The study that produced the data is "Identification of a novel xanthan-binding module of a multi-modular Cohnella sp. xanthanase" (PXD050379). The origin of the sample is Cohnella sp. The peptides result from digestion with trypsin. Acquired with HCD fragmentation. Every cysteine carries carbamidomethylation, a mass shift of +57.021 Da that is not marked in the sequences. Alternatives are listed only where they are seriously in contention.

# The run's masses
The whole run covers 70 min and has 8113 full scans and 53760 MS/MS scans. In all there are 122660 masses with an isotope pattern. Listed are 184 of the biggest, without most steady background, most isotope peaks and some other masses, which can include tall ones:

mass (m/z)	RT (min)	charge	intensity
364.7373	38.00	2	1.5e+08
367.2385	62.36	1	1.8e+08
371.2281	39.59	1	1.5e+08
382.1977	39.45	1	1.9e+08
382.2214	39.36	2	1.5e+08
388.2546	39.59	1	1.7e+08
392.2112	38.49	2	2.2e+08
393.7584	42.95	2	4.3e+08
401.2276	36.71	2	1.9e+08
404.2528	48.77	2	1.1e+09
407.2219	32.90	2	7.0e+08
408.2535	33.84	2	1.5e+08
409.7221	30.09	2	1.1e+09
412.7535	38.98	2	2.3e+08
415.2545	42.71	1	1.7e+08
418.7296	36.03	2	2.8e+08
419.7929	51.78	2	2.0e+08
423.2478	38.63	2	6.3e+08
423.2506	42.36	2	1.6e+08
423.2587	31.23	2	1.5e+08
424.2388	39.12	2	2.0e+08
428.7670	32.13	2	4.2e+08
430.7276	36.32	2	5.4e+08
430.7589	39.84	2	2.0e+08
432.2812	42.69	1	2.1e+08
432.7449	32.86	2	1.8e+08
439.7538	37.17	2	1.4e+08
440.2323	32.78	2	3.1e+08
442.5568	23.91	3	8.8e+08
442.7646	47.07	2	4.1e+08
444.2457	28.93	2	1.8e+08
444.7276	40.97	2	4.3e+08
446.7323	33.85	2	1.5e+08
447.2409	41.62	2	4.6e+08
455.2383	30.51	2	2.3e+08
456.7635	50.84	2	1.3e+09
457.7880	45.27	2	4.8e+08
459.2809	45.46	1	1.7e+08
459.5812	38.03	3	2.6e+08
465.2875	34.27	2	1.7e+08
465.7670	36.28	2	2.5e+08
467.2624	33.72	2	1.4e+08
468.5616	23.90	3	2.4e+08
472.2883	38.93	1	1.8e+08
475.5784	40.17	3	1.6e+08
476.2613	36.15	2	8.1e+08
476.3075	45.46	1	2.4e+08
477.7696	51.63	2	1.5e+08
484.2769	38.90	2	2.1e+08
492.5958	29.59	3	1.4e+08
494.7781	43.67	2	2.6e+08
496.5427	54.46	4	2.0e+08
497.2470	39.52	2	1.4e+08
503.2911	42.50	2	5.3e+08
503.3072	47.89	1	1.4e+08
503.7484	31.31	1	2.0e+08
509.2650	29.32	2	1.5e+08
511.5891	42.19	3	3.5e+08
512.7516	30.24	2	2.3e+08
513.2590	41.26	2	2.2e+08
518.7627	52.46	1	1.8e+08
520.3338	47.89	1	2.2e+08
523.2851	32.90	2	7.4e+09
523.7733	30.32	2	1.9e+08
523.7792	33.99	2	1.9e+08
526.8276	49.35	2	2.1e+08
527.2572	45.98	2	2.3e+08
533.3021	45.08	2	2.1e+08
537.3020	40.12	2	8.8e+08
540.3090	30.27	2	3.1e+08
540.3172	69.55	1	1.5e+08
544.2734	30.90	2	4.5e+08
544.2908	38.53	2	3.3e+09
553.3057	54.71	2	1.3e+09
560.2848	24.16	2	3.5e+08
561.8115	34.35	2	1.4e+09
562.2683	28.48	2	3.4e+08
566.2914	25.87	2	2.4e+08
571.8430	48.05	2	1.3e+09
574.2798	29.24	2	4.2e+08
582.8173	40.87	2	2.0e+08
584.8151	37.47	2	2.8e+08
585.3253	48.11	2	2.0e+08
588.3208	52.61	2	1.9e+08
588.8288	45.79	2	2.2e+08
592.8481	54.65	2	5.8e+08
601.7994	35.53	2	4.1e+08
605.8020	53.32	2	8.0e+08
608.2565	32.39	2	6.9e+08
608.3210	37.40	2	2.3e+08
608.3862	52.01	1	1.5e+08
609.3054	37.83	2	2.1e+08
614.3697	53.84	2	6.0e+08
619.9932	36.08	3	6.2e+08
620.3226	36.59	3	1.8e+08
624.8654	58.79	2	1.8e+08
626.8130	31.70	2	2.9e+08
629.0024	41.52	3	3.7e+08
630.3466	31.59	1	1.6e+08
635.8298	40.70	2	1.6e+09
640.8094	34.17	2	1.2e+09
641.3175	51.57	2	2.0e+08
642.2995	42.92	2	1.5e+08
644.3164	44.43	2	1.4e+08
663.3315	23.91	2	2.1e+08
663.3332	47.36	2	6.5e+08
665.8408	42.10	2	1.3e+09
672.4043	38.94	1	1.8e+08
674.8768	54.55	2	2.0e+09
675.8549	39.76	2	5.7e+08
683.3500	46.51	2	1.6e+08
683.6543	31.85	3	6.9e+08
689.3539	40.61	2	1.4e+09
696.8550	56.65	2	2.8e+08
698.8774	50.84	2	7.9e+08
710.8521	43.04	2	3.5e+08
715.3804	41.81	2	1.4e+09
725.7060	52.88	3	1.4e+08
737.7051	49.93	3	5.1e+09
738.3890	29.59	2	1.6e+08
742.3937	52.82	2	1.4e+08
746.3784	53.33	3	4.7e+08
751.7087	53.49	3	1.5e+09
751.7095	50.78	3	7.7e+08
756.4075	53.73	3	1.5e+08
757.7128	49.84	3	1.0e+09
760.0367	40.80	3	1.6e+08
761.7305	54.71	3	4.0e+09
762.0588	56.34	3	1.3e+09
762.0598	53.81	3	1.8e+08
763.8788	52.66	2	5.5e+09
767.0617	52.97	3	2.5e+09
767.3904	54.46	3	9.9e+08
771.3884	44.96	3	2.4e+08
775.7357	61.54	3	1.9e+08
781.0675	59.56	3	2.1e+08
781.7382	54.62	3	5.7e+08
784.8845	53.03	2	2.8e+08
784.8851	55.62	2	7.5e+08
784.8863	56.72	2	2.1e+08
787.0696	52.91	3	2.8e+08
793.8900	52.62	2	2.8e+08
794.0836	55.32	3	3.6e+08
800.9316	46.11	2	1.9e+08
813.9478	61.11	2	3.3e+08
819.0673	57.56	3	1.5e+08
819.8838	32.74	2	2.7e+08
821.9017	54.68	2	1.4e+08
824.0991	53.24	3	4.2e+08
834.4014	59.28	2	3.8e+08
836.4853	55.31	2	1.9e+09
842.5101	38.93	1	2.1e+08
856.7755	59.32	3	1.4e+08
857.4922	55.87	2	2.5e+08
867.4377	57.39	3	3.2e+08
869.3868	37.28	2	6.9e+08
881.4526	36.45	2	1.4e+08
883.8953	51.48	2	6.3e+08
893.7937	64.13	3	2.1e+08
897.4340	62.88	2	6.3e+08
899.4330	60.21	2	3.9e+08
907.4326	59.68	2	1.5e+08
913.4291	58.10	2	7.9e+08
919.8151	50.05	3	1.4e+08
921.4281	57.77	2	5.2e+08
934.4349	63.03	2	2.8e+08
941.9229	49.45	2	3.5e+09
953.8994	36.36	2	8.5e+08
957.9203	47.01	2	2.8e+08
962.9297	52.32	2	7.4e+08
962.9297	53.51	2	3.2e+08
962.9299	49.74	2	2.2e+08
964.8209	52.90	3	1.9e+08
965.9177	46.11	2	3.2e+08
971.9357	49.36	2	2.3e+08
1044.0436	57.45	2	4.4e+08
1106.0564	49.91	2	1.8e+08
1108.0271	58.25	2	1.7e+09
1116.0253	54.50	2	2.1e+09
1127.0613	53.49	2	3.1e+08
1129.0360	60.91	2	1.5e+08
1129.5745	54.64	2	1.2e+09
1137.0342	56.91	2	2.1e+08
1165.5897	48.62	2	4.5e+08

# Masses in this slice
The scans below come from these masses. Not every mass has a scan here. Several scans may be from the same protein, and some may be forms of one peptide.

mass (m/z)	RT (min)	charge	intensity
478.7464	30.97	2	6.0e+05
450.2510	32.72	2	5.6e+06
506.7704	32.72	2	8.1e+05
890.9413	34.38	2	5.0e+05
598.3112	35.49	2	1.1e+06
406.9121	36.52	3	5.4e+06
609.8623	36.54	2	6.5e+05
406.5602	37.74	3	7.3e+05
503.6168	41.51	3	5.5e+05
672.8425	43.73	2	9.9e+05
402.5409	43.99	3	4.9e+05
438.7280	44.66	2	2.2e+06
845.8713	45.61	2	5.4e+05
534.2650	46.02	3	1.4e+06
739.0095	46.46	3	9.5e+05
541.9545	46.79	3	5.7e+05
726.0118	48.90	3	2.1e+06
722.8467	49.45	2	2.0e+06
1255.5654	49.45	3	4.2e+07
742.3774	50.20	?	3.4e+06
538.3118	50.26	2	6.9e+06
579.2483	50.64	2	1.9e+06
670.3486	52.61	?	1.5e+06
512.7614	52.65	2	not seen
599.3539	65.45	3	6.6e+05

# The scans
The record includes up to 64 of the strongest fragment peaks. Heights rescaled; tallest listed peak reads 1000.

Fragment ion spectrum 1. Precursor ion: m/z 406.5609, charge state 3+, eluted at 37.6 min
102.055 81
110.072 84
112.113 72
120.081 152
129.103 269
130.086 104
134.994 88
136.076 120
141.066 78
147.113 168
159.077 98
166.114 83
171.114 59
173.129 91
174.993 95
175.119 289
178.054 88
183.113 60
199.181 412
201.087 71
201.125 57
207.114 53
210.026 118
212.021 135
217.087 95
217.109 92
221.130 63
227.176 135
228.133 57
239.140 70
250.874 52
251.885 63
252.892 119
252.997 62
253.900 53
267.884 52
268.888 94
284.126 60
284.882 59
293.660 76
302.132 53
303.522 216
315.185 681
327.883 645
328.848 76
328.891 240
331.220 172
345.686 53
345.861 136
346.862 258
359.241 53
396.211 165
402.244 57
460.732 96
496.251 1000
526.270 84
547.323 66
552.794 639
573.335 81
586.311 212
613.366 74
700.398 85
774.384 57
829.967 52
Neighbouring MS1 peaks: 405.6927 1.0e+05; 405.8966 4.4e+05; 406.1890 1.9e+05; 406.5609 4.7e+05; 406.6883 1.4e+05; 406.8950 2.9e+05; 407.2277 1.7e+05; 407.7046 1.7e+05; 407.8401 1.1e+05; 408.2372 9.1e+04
Best candidate: ILAETFPDRR
How sure: 99%
Protein: Putative agmatine deiminase (aguA, A0ABT6TQ00, Cohnella hashimotonis)
Ions assigned:
102.055  imm E
120.081  imm F
166.114  y2 2+
175.119  y1
199.181  a2
227.176  b2
284.126  int AET-H2O
302.132  int AET
331.220  y2
345.686  y5 2+
396.211  y6 2+
460.732  y7 2+
496.251  y8 2+
526.270  y4-NH3
552.794  y9 2+
774.384  y6-NH3

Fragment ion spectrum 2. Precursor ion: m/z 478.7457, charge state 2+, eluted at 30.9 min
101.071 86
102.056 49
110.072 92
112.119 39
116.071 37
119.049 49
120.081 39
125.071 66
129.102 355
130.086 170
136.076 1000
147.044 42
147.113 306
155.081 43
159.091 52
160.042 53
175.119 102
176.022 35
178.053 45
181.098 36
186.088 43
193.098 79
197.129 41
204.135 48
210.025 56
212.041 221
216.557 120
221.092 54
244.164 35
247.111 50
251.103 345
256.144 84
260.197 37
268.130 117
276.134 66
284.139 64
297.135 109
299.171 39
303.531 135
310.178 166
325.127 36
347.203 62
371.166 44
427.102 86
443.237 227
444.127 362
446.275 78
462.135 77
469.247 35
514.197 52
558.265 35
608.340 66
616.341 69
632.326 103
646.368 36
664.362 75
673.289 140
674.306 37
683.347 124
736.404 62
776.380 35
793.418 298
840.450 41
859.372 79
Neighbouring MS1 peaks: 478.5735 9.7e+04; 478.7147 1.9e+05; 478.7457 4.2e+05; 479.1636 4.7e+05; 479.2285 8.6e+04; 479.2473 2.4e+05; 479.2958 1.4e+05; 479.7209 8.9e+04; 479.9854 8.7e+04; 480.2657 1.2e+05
Best candidate: YGQNAIYK
How sure: 85%
Protein: CARDB domain-containing protein (KB449_25725, A0ABT6TNE3, Cohnella hashimotonis)
Ions assigned:
101.071  imm Q
129.102  y1-H2O
130.086  y1-NH3
136.076  imm Y
147.113  y1
193.098  a2
221.092  b2
299.171  int NAI
310.178  y2
371.166  int GQNA
608.340  y5
736.404  y6
776.380  y7-NH3
793.418  y7

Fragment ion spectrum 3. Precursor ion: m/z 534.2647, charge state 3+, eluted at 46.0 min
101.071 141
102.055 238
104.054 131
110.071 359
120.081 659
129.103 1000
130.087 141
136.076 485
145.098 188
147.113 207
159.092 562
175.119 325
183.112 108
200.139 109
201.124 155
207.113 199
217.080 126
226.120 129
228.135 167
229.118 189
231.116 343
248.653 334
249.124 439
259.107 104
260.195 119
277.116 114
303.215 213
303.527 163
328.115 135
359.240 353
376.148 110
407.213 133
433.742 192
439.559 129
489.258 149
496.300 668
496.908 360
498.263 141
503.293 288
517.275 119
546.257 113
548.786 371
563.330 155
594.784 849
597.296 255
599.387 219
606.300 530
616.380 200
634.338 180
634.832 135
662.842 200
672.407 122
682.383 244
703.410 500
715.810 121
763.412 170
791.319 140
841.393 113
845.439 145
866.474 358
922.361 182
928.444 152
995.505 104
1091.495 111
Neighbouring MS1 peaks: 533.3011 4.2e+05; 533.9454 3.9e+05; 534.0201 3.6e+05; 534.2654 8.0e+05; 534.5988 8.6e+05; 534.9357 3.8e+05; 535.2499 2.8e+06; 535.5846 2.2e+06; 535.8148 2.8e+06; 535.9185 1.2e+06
Best candidate: EFLDTEYSLAEKR
How sure: 90%
Protein: Sporulation protein Cse60 (KB449_13510, A0ABT6TGN0, Cohnella hashimotonis)
Ions assigned:
102.055  a1
120.081  imm F
136.076  imm Y
175.119  y1
249.124  a2
259.107  b2-H2O
277.116  b2
303.215  y2
433.742  y7 2+
489.258  y8-H2O 2+
498.263  y8 2+
503.293  y4
548.786  y9 2+
597.296  y10-H2O 2+
606.300  y10 2+
616.380  y5
662.842  y11 2+
703.410  y6
866.474  y7

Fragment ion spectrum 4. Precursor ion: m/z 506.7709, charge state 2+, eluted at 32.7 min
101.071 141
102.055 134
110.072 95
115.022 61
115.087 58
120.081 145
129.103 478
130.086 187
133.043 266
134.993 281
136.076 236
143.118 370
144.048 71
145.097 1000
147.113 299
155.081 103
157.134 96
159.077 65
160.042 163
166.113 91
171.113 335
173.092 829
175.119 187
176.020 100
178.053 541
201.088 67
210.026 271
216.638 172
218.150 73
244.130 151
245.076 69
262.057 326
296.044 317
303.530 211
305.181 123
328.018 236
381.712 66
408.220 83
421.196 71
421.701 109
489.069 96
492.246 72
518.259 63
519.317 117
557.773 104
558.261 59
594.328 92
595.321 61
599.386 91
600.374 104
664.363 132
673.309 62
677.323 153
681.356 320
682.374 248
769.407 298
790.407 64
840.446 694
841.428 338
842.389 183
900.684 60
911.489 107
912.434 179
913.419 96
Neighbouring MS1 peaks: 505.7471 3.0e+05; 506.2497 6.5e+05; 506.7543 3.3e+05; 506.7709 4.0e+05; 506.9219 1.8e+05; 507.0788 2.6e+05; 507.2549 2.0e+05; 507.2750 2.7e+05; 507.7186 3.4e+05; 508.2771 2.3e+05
Best candidate: TAASYTLSAK
How sure: 99%
Protein: CARDB domain-containing protein (KB449_25725, A0ABT6TNE3, Cohnella hashimotonis)
Ions assigned:
129.103  y1-H2O
130.086  y1-NH3
136.076  imm Y
145.097  a2
147.113  y1
155.081  b2-H2O
173.092  b2
218.150  y2
244.130  b3
305.181  y3
519.317  y5
664.363  y6-H2O
682.374  y6
769.407  y7
840.446  y8
911.489  y9

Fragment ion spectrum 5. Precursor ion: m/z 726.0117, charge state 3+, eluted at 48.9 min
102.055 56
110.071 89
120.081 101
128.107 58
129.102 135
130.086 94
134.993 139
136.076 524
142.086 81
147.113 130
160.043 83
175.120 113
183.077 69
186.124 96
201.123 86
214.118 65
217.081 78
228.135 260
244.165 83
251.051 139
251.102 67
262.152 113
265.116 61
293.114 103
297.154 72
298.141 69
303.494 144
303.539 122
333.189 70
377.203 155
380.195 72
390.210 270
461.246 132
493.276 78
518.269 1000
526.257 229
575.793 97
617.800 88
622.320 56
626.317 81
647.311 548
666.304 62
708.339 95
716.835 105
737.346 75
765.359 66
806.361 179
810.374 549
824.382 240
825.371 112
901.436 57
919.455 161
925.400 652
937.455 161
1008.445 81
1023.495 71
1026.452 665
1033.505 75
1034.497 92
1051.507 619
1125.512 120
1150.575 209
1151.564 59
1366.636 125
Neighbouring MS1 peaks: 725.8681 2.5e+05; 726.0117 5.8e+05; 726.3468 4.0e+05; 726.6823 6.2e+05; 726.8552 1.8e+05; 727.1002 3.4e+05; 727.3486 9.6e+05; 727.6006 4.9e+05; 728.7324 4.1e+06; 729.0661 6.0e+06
Best candidate: ELHIEDSLNVTDYEGAGASR
How sure: 99%
Protein: Mannose-6-phosphate isomerase (KB449_19670, A0ABT6TKF0, Cohnella hashimotonis)
Ions assigned:
102.055  a1
110.071  imm H
136.076  imm Y
175.120  y1
186.124  int NV-CO
201.123  int SL
214.118  int NV
217.081  int TD
228.135  int LN
262.152  y2
265.116  int YE-CO
293.114  int YE
333.189  y3
380.195  b3
390.210  y4
461.246  y5
493.276  b4
518.269  y6
526.257  b9 2+
575.793  b10 2+
617.800  b11-NH3 2+
622.320  b5
626.317  b11 2+
647.311  y7
737.346  b6
765.359  b13 2+
806.361  b7-H2O
810.374  y8
824.382  b7
919.455  b8-H2O
925.400  y9
937.455  b8
1008.445  y10-H2O
1026.452  y10
1033.505  b9-H2O
1051.507  b9
1125.512  y11
1150.575  b10
1366.636  b12

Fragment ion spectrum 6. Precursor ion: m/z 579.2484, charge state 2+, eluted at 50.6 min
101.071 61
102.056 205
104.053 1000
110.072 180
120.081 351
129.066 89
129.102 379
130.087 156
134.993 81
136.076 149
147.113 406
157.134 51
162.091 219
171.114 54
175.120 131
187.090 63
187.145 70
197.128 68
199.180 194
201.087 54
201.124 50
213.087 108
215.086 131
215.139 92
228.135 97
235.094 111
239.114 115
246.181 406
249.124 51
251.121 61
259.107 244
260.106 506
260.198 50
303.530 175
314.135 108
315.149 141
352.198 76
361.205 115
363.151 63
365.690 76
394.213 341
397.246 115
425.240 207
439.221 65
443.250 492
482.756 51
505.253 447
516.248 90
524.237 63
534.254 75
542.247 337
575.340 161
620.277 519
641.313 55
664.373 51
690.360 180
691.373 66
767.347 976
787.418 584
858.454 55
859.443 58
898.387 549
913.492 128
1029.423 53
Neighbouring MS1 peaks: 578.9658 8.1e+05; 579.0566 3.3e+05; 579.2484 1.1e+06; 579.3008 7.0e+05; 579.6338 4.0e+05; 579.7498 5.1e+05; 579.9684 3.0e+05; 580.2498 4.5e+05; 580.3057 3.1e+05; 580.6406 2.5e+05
Best candidate: AGMMFDGSWR
How sure: 99%
Protein: Extracellular solute-binding protein (KB449_17410, A0ABT6TIT4, Cohnella hashimotonis)
Ions assigned:
101.071  a2
104.053  imm M
120.081  imm F
129.066  b2
175.120  y1
260.106  b3
505.253  y4
620.277  y5
767.347  y6
898.387  y7
1029.423  y8

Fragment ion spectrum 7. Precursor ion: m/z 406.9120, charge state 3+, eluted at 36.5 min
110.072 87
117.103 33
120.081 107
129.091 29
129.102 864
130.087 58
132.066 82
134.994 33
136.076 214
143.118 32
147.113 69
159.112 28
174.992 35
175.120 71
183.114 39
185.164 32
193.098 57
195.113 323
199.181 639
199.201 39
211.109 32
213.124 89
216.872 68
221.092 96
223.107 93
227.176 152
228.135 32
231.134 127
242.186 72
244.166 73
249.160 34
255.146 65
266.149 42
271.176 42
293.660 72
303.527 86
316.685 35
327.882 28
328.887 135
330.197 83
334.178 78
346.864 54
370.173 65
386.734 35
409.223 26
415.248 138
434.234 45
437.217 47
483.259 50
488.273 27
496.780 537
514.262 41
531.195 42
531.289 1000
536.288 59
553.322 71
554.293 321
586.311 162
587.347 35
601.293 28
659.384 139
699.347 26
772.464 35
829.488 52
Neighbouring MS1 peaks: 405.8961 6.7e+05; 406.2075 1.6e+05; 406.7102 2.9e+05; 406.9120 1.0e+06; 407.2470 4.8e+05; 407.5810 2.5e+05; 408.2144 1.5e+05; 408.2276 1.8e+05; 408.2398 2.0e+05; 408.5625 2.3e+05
Best candidate: IIYGLKPGTTR
How sure: 99%
Protein: Mannose-6-phosphate isomerase (KB449_19670, A0ABT6TKF0, Cohnella hashimotonis)
Ions assigned:
136.076  imm Y
175.120  y1
193.098  int YG-CO
199.181  a2
221.092  int YG
227.176  b2
242.186  int LK
266.149  y5 2+
330.197  y6 2+
334.178  int IYG
386.734  y7 2+
415.248  y8 2+
434.234  y4
488.273  y9-NH3 2+
496.780  y9 2+
514.262  y5-NH3
531.289  y5
553.322  y10 2+
659.384  y6
772.464  y7
829.488  y8

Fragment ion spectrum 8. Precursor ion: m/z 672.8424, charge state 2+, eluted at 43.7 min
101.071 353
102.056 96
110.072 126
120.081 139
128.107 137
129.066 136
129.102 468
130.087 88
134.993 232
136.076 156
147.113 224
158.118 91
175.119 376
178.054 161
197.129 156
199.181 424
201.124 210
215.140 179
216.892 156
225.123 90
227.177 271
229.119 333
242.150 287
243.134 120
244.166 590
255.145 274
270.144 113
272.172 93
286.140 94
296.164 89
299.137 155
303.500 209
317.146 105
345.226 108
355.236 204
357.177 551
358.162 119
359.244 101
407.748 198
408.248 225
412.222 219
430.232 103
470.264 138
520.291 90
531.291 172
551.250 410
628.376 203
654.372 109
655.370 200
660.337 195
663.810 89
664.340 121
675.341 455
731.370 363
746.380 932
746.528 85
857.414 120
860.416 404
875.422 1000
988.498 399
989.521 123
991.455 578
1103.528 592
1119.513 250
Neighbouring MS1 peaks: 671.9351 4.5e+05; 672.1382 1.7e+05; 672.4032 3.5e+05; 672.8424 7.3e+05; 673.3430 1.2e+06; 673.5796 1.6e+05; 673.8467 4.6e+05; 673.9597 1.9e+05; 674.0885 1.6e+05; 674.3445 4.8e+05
Best candidate: GAIDLEASNDAIR
How sure: 99%
Protein: CARDB domain-containing protein (KB449_25725, A0ABT6TNE3, Cohnella hashimotonis)
Ions assigned:
101.071  a2
102.056  imm E
129.066  b2
175.119  y1
242.150  b3
357.177  b4
358.162  int DLE
359.244  y3
470.264  b5
675.341  y6
746.380  y7
857.414  y8-H2O
875.422  y8
988.498  y9
1103.528  y10

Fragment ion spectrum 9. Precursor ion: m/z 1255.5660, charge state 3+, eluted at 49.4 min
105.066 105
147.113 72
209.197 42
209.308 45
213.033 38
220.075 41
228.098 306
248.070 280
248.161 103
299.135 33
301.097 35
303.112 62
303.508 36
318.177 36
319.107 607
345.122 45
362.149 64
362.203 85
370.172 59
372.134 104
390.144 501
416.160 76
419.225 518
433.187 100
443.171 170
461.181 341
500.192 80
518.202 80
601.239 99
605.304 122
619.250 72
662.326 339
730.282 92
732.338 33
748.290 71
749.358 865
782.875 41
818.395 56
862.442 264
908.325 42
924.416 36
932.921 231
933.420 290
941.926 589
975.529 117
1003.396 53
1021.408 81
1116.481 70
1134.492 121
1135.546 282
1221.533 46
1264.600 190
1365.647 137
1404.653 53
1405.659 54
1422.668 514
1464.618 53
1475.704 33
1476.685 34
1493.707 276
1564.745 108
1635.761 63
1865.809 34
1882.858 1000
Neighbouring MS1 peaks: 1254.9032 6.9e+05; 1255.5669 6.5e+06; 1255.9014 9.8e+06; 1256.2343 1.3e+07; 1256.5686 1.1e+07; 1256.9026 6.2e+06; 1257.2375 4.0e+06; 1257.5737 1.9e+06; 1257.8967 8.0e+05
Best candidate: unidentified

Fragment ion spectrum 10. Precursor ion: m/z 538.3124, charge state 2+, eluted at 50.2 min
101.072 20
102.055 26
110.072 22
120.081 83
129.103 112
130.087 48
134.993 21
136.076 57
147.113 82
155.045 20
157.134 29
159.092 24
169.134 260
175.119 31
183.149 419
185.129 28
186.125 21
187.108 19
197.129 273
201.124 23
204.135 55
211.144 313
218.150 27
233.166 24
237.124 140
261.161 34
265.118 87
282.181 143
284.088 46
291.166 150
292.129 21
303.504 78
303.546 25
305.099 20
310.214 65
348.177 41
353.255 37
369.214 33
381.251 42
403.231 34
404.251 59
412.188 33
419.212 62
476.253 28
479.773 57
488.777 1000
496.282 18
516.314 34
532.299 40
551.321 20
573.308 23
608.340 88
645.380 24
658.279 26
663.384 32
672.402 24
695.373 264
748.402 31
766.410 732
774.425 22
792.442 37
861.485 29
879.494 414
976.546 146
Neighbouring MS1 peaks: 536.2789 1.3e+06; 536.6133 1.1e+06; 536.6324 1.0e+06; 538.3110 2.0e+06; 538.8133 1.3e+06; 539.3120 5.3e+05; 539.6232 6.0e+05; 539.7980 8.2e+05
Best candidate: VPLASGFLSGK
How sure: 99%
Protein: Aldo/keto reductase (KB449_12090, A0ABT6TFU5, Cohnella hashimotonis)
Ions assigned:
120.081  imm F
129.103  y1-H2O
130.087  y1-NH3
147.113  y1
157.134  int LA-CO
169.134  a2
183.149  int PL-CO
185.129  int LA
186.125  y2-H2O
187.108  y2-NH3
197.129  b2
201.124  int LS
204.135  y2
211.144  int PL
233.166  int FL-CO
261.161  int FL
282.181  int PLA
291.166  y3
292.129  int SGF
310.214  b3
353.255  a4
369.214  int PLAS
381.251  b4
404.251  y4
479.773  y10-H2O 2+
488.777  y10 2+
551.321  y5
573.308  int PLASGF
608.340  y6
695.373  y7
748.402  y8-H2O
766.410  y8
861.485  y9-H2O
879.494  y9
976.546  y10

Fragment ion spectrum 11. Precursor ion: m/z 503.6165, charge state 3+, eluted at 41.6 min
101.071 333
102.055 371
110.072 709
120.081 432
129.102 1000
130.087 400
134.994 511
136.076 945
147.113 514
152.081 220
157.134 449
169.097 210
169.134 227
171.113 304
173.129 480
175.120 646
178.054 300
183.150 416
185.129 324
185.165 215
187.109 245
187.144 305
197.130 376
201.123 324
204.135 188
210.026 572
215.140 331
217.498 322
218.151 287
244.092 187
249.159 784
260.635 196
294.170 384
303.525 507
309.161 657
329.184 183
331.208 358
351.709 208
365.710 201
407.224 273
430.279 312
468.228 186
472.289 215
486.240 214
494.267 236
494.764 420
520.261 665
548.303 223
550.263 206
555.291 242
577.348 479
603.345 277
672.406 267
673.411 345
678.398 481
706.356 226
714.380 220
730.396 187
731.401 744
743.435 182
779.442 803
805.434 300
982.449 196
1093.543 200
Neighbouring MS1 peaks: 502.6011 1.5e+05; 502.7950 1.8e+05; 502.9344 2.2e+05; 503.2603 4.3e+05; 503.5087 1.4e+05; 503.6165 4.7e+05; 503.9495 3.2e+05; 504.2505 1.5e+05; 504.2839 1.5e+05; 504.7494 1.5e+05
Best candidate: unidentified

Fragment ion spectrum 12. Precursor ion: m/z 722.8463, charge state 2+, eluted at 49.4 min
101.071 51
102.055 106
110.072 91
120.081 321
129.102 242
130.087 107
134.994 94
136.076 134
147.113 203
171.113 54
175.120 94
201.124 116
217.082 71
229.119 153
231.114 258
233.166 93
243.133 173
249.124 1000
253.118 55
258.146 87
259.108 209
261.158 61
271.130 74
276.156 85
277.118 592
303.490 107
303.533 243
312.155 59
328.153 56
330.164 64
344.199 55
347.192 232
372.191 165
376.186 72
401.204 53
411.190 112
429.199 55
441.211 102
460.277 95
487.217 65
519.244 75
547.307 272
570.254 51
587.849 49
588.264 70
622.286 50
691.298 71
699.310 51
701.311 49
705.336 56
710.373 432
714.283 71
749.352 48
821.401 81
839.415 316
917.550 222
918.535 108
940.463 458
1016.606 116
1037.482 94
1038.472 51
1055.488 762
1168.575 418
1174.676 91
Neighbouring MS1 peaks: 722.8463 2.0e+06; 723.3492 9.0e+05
Compared with scan 3, the neutral mass is about 156.09 Da lighter. The peaks in common include scan 3's b2. Shifted by that mass: scan 3's y4 to 347.192 (y3 here), y5 to 460.277 (y4 here), y6 to 547.307 (y5 here), y7 to 710.373 (y6 here).
Best candidate: EFLDTEYSLAEK
How sure: 99%
Protein: Sporulation protein Cse60 (KB449_13510, A0ABT6TGN0, Cohnella hashimotonis)
Ions assigned:
102.055  a1
120.081  imm F
129.102  y1-H2O
130.087  y1-NH3
136.076  imm Y
147.113  y1
201.124  int SL
217.082  int DT
229.119  int LD
233.166  int FL-CO
249.124  a2
258.146  y2-H2O
259.108  b2-H2O
261.158  int FL
276.156  y2
277.118  b2
330.164  y3-NH3
347.192  y3
372.191  b3-H2O
376.186  int FLD
401.204  int SLAE
460.277  y4
487.217  b4-H2O
519.244  y9-H2O 2+
547.307  y5
588.264  b5-H2O
710.373  y6
821.401  y7-H2O
839.415  y7
940.463  y8
1037.482  y9-H2O
1038.472  y9-NH3
1055.488  y9
1168.575  y10

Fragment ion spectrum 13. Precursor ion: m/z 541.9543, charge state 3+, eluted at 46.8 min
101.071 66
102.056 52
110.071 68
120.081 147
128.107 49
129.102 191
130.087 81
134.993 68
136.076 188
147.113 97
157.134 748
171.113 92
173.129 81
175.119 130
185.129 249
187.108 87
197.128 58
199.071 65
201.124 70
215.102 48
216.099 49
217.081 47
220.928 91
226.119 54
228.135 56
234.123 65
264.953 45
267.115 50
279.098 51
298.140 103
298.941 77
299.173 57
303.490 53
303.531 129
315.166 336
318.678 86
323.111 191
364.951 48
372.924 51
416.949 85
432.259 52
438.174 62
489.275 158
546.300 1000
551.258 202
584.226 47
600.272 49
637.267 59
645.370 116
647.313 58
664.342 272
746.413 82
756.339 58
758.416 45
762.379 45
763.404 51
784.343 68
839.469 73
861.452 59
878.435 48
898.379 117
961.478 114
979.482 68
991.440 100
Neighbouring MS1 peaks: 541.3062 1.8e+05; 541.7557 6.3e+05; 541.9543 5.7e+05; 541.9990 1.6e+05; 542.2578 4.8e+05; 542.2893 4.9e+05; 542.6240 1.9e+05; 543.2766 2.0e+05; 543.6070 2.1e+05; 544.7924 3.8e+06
Best candidate: ADHNLIVDTVGGSGIR
How sure: 99%
Protein: CARDB domain-containing protein (KB449_25725, A0ABT6TNE3, Cohnella hashimotonis)
Ions assigned:
110.071  imm H
175.119  y1
315.166  int TVGG
432.259  y4
438.174  b4
489.275  y5
546.300  y6
551.258  b5
645.370  y7
647.313  b6-NH3
664.342  b6
746.413  y8
763.404  b7
861.452  y9
878.435  b8
961.478  b9-H2O
979.482  b9

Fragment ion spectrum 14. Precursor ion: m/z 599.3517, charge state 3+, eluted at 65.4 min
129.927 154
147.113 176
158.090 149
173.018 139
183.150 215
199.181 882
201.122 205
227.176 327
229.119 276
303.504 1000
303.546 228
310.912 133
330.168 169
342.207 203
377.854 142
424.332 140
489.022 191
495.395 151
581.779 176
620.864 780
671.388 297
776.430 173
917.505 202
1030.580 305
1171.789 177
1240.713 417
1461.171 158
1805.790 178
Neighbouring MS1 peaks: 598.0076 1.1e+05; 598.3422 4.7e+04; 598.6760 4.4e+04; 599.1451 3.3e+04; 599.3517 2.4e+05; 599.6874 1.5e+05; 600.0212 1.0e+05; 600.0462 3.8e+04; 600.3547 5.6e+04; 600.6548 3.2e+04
Best candidate: LLDLTPILDELGIKDK
How sure: 90%
Protein: Extracellular solute-binding protein (KB449_17410, A0ABT6TIT4, Cohnella hashimotonis)
Ions assigned:
147.113  y1
199.181  a2
201.122  int LD-CO
227.176  b2
229.119  int LD
330.168  int DLT
342.207  b3
620.864  y11 2+
671.388  y12 2+
776.430  y14-H2O 2+
917.505  y8
1030.580  y9
1240.713  y11

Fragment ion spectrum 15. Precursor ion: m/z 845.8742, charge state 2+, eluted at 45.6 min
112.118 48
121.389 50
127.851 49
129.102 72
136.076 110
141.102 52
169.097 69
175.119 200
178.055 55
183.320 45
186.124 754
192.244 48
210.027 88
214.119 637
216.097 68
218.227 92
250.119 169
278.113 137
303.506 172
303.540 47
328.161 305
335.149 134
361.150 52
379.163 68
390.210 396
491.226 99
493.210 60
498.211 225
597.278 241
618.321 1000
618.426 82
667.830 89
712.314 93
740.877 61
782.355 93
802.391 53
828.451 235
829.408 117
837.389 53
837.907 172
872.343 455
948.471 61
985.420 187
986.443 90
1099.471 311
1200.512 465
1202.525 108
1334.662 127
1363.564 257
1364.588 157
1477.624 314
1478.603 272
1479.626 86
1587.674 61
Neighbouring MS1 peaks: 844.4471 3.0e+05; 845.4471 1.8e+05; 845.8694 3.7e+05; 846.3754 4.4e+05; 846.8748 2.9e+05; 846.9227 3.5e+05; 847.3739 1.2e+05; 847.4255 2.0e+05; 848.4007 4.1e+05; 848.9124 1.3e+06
Best candidate: NVNYTNICDVYCR
How sure: 99%
Protein: Cyclic dehypoxanthine futalosine synthase (mqnC, A0ABT6TCV6, Cohnella hashimotonis)
Ions assigned:
136.076  imm Y
175.119  y1
186.124  a2
214.119  b2
216.097  int TN
250.119  int NY-CO
278.113  int NY
328.161  b3
335.149  y2
361.150  int NYT-H2O
379.163  int NYT
491.226  b4
493.210  y7 2+
498.211  y3
597.278  y4
712.314  y5
872.343  y6
985.420  y7
1099.471  y8
1200.512  y9
1363.564  y10
1477.624  y11

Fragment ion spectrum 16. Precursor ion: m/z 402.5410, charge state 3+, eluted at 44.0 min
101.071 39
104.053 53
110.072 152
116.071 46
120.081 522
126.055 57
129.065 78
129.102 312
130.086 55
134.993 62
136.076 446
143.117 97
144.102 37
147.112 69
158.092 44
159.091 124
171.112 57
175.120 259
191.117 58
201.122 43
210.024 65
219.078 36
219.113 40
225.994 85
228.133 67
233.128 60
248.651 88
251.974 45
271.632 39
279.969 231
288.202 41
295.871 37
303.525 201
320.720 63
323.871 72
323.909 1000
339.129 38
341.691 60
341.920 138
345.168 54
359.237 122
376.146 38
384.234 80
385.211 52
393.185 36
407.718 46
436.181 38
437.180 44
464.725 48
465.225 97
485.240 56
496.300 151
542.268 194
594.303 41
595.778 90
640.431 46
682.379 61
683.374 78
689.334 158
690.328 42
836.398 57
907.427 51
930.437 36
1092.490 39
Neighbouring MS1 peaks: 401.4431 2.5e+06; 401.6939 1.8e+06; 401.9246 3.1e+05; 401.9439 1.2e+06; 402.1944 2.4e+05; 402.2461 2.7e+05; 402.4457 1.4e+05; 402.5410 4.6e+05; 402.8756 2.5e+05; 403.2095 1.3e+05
Best candidate: AGGIAFFGGSGHK
How sure: 98%
Protein: CARDB domain-containing protein (KB449_25725, A0ABT6TNE3, Cohnella hashimotonis)
Ions assigned:
101.071  a2
110.072  imm H
120.081  imm F
129.065  b2
129.102  y1-H2O
130.086  y1-NH3
147.112  y1
158.092  a3
228.133  int GGI
271.632  y6 2+
345.168  y7 2+
485.240  y5
542.268  y6
689.334  y7
836.398  y8
907.427  y9

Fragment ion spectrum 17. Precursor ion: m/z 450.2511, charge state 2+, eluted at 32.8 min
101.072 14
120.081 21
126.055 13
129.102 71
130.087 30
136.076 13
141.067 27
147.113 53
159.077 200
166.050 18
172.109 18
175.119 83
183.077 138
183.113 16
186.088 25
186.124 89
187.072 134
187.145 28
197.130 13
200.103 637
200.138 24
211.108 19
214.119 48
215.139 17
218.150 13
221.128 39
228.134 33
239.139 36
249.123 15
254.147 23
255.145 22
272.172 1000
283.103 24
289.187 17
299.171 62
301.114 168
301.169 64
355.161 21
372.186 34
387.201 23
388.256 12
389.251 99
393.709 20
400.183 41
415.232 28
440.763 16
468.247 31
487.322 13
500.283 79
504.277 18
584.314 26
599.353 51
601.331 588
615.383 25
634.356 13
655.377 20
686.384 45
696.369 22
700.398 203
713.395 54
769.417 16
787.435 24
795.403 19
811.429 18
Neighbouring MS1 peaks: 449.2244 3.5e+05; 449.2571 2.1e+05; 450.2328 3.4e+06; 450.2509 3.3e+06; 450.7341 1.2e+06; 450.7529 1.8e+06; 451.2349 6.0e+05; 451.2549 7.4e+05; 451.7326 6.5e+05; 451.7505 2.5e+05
Best candidate: QAVTLPDR
How sure: 50%
Lower-ranked matches: QAVTLDPR, 45%
The order of two neighbouring residues is in doubt.
Protein: Glutamyl-Q tRNA(Asp) synthetase (gluQRS, A0ABT6TIQ1, Cohnella hashimotonis), if the peptide is right
Ions assigned (best match):
101.072  a1
172.109  a2
175.119  y1
183.077  b2-NH3
187.145  int TL-CO
197.130  int TL-H2O
200.103  b2
215.139  int TL
299.171  b3
301.169  y5 2+
387.201  y3
500.283  y4
601.331  y5
700.398  y6

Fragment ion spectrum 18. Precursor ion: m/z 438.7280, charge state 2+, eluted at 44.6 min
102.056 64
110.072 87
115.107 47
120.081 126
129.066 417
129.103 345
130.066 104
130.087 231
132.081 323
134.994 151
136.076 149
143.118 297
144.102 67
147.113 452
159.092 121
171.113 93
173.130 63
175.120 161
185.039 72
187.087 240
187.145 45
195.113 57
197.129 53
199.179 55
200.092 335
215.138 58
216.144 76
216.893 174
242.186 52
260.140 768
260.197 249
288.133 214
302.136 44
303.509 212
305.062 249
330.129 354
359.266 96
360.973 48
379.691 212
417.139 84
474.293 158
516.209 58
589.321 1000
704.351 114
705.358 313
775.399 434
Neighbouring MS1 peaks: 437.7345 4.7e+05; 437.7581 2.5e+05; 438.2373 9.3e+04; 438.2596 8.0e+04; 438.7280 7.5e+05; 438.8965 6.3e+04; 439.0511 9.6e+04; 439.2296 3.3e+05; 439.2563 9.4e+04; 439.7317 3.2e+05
Best candidate: TWDDLVK
How sure: 95%
Protein: Extracellular solute-binding protein (KB449_17410, A0ABT6TIT4, Cohnella hashimotonis)
Ions assigned:
129.103  y1-H2O
130.087  y1-NH3
147.113  y1
159.092  imm W
260.140  a2
288.133  b2
359.266  y3
379.691  y6-NH3 2+
417.139  int WDD
474.293  y4
589.321  y5
775.399  y6

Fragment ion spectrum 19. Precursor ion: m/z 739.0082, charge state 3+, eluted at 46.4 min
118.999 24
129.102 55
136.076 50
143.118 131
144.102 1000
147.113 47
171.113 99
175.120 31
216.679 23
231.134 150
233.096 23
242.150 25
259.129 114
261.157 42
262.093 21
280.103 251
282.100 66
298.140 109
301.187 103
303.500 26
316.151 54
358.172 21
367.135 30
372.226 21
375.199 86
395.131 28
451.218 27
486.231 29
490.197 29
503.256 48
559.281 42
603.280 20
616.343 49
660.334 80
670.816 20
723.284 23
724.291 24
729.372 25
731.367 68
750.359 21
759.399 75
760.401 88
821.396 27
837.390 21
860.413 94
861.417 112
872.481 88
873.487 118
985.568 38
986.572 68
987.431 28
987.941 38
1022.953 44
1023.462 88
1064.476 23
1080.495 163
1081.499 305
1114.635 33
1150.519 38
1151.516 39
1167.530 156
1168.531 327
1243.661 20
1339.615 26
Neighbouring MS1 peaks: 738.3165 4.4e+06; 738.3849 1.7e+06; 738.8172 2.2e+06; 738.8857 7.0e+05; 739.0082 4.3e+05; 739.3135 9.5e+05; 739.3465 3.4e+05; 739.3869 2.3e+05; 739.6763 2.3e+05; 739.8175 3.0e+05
Best candidate: GLAGDETDGHVDNIACFAAPGK
How sure: 90%
Protein: Putative agmatine deiminase (aguA, A0ABT6TQ00, Cohnella hashimotonis)
Ions assigned:
129.102  y1-H2O
143.118  a2
147.113  y1
171.113  b2
242.150  b3
301.187  y3
372.226  y4
750.359  y7
821.396  y8
987.431  y19 2+
987.941  y19 2+ isotope
1022.953  y20 2+
1023.462  y20 2+ isotope
Probable second peptide in the scan: MTEGAILVTPATDR (2+), giving y1 175.120, b2 233.096, b5 490.197, y5 559.281, b6 603.280, y6 660.334, y7 759.399, y8 872.481, y9 985.568

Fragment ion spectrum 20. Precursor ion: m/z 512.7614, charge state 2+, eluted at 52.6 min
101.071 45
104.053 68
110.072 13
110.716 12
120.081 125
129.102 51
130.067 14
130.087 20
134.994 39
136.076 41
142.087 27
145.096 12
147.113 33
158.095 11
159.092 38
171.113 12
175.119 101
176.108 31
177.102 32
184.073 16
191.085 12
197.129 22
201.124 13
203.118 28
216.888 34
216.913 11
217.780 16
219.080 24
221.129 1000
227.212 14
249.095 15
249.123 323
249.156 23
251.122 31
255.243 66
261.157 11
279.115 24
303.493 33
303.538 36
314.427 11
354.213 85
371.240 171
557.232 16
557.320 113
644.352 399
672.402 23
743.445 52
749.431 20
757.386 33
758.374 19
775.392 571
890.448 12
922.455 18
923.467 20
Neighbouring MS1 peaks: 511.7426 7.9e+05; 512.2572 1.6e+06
Best candidate: TFMSWPVR isolated at M+1
How sure: 99%
Protein: Putative agmatine deiminase (aguA, A0ABT6TQ00, Cohnella hashimotonis)
Ions assigned:
104.053  imm M
120.081  imm F
158.095  y1-NH3
159.092  imm W
175.119  y1
191.085  int MS-CO
197.129  int PV
219.080  int MS
221.129  a2
249.123  b2
251.122  int FM-CO
279.115  int FM
354.213  y3-NH3
371.240  y3
557.320  y4
644.352  y5
757.386  y6-H2O
775.392  y6
922.455  y7

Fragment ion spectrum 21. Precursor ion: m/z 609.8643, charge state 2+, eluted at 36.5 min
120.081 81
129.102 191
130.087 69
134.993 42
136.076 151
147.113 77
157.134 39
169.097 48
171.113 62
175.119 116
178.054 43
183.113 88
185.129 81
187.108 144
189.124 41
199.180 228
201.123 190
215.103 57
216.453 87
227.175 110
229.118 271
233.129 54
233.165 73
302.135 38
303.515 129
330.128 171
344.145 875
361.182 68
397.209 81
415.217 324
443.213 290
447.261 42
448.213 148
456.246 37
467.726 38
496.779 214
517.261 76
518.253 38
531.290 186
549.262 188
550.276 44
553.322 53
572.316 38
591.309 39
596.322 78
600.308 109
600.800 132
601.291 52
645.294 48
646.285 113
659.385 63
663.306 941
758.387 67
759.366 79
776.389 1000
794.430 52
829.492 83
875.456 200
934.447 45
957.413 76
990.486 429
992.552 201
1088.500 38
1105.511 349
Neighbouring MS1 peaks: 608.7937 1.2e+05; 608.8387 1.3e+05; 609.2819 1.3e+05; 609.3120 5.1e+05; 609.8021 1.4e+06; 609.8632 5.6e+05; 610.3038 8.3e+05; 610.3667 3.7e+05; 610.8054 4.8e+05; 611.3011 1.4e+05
The same neutral mass as scan 7, in a different charge state and at about the same time. Shared peaks include scan 7's b2, y1, y5, y6, y8, y9 2+ and y10 2+.
Best candidate: IIYGLKPGTTR
How sure: 99%
Protein: Mannose-6-phosphate isomerase (KB449_19670, A0ABT6TKF0, Cohnella hashimotonis)
Ions assigned:
136.076  imm Y
175.119  y1
199.180  a2
227.175  b2
447.261  b4
496.779  y9 2+
531.290  y5
553.322  y10 2+
659.385  y6
829.492  y8
992.552  y9
Probable second peptide in the scan: IDDVINTSGER (2+), giving b2 229.118, b3 344.145, y3 361.182, b4 443.213, y4 448.213, y5 549.262, y6 663.306, y7 776.389, y8 875.456, y9 990.486, y10 1105.511

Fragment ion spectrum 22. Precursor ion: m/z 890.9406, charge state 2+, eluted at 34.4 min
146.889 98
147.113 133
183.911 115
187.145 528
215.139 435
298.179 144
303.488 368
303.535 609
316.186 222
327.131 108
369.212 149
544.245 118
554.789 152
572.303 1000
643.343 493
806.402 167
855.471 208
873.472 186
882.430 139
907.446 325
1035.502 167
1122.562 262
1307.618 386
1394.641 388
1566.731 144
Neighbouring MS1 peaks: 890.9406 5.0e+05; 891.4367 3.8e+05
Best candidate: TITASGQSQTYAPDNVK
How sure: 99%
Protein: CARDB domain-containing protein (KB449_25725, A0ABT6TNE3, Cohnella hashimotonis)
Ions assigned:
147.113  y1
187.145  a2
215.139  b2
298.179  b3-H2O
316.186  b3
327.131  int PDN
369.212  b4-H2O
572.303  y5
643.343  y6
806.402  y7
882.430  prec-NH3 2+
907.446  y8
1035.502  y9
1307.618  y12
1394.641  y13
1566.731  y15

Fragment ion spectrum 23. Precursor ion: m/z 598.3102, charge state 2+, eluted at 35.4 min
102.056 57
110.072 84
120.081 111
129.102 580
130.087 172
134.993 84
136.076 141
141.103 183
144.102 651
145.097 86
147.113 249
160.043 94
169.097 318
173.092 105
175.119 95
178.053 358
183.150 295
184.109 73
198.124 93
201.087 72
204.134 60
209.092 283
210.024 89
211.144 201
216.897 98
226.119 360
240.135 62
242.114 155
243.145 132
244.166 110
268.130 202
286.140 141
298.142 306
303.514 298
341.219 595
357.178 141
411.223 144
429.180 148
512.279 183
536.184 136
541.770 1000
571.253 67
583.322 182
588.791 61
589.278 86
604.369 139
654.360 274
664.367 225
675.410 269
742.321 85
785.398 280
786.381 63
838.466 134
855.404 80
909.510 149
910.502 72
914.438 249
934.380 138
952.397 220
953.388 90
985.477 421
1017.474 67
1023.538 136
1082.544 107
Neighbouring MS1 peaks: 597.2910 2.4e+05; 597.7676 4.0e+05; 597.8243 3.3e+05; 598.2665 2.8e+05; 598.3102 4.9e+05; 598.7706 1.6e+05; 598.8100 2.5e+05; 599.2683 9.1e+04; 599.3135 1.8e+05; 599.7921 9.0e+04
Best candidate: LPAEMAAGNPPK
How sure: 99%
Protein: Extracellular solute-binding protein (KB449_17410, A0ABT6TIT4, Cohnella hashimotonis)
Ions assigned:
102.056  imm E
129.102  y1-H2O
130.087  y1-NH3
147.113  y1
183.150  a2
211.144  b2
244.166  y2
298.142  int PAE
341.219  y3
411.223  b4
429.180  int PAEM
512.279  y5
541.770  y11 2+
571.253  int PAEMAA
583.322  y6
654.360  y7
785.398  y8
855.404  b9
914.438  y9
985.477  y10
1082.544  y11

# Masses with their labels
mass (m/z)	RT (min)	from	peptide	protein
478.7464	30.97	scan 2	YGQNAIYK	CARDB domain-containing protein (A0ABT6TNE3)
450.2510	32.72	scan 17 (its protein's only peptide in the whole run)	QAVTLPDR (uncertain)	gluQRS, if the peptide is right (rests on one peptide)
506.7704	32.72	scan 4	TAASYTLSAK	CARDB domain-containing protein (A0ABT6TNE3)
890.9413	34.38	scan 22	TITASGQSQTYAPDNVK	CARDB domain-containing protein (A0ABT6TNE3)
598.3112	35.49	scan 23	LPAEMAAGNPPK	Extracellular solute-binding protein (A0ABT6TIT4)
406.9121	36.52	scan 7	IIYGLKPGTTR	Mannose-6-phosphate isomerase (A0ABT6TKF0)
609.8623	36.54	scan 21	IIYGLKPGTTR	Mannose-6-phosphate isomerase (A0ABT6TKF0)
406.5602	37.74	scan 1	ILAETFPDRR	aguA
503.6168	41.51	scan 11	unassigned	-
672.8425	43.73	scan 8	GAIDLEASNDAIR	CARDB domain-containing protein (A0ABT6TNE3)
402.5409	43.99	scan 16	AGGIAFFGGSGHK	CARDB domain-containing protein (A0ABT6TNE3)
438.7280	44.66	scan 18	TWDDLVK	Extracellular solute-binding protein (A0ABT6TIT4)
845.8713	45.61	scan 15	NVNYTNICDVYCR	mqnC
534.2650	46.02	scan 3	EFLDTEYSLAEKR	Sporulation protein Cse60 (A0ABT6TGN0)
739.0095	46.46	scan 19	GLAGDETDGHVDNIACFAAPGK	aguA
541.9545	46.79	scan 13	ADHNLIVDTVGGSGIR	CARDB domain-containing protein (A0ABT6TNE3)
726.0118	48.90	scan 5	ELHIEDSLNVTDYEGAGASR	Mannose-6-phosphate isomerase (A0ABT6TKF0)
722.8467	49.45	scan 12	EFLDTEYSLAEK	Sporulation protein Cse60 (A0ABT6TGN0)
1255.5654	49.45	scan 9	unassigned	-
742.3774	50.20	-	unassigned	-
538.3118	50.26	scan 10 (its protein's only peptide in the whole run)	VPLASGFLSGK	Aldo/keto reductase (A0ABT6TFU5) (rests on one peptide)
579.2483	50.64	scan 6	AGMMFDGSWR	Extracellular solute-binding protein (A0ABT6TIT4)
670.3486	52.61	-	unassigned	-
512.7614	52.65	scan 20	TFMSWPVR isolated at M+1	aguA
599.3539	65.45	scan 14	LLDLTPILDELGIKDK	Extracellular solute-binding protein (A0ABT6TIT4)

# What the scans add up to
- Scans 1, 19 and 20: 3 peptides of Putative agmatine deiminase (aguA, A0ABT6TQ00, Cohnella hashimotonis). These scans cover residues 20-27, 199-220 and 306-315 of its 342 residues.
- Scans 2, 4, 8, 13, 16 and 22: 6 peptides of CARDB domain-containing protein (KB449_25725, A0ABT6TNE3, Cohnella hashimotonis). These scans cover residues 42-58, 573-582, 1009-1016, 1124-1152 and 1190-1202 of its 1295 residues.
- Scans 3 and 12: 2 peptides of Sporulation protein Cse60 (KB449_13510, A0ABT6TGN0, Cohnella hashimotonis). These scans cover residues 6-18 of its 61 residues.
- Scans 5, 7 and 21: 2 peptides of Mannose-6-phosphate isomerase (KB449_19670, A0ABT6TKF0, Cohnella hashimotonis). These scans cover residues 136-146 and 216-235 of its 325 residues.
- Scans 6, 14, 18 and 23: 4 peptides of Extracellular solute-binding protein (KB449_17410, A0ABT6TIT4, Cohnella hashimotonis). These scans cover residues 116-127, 147-162, 205-211 and 303-312 of its 472 residues.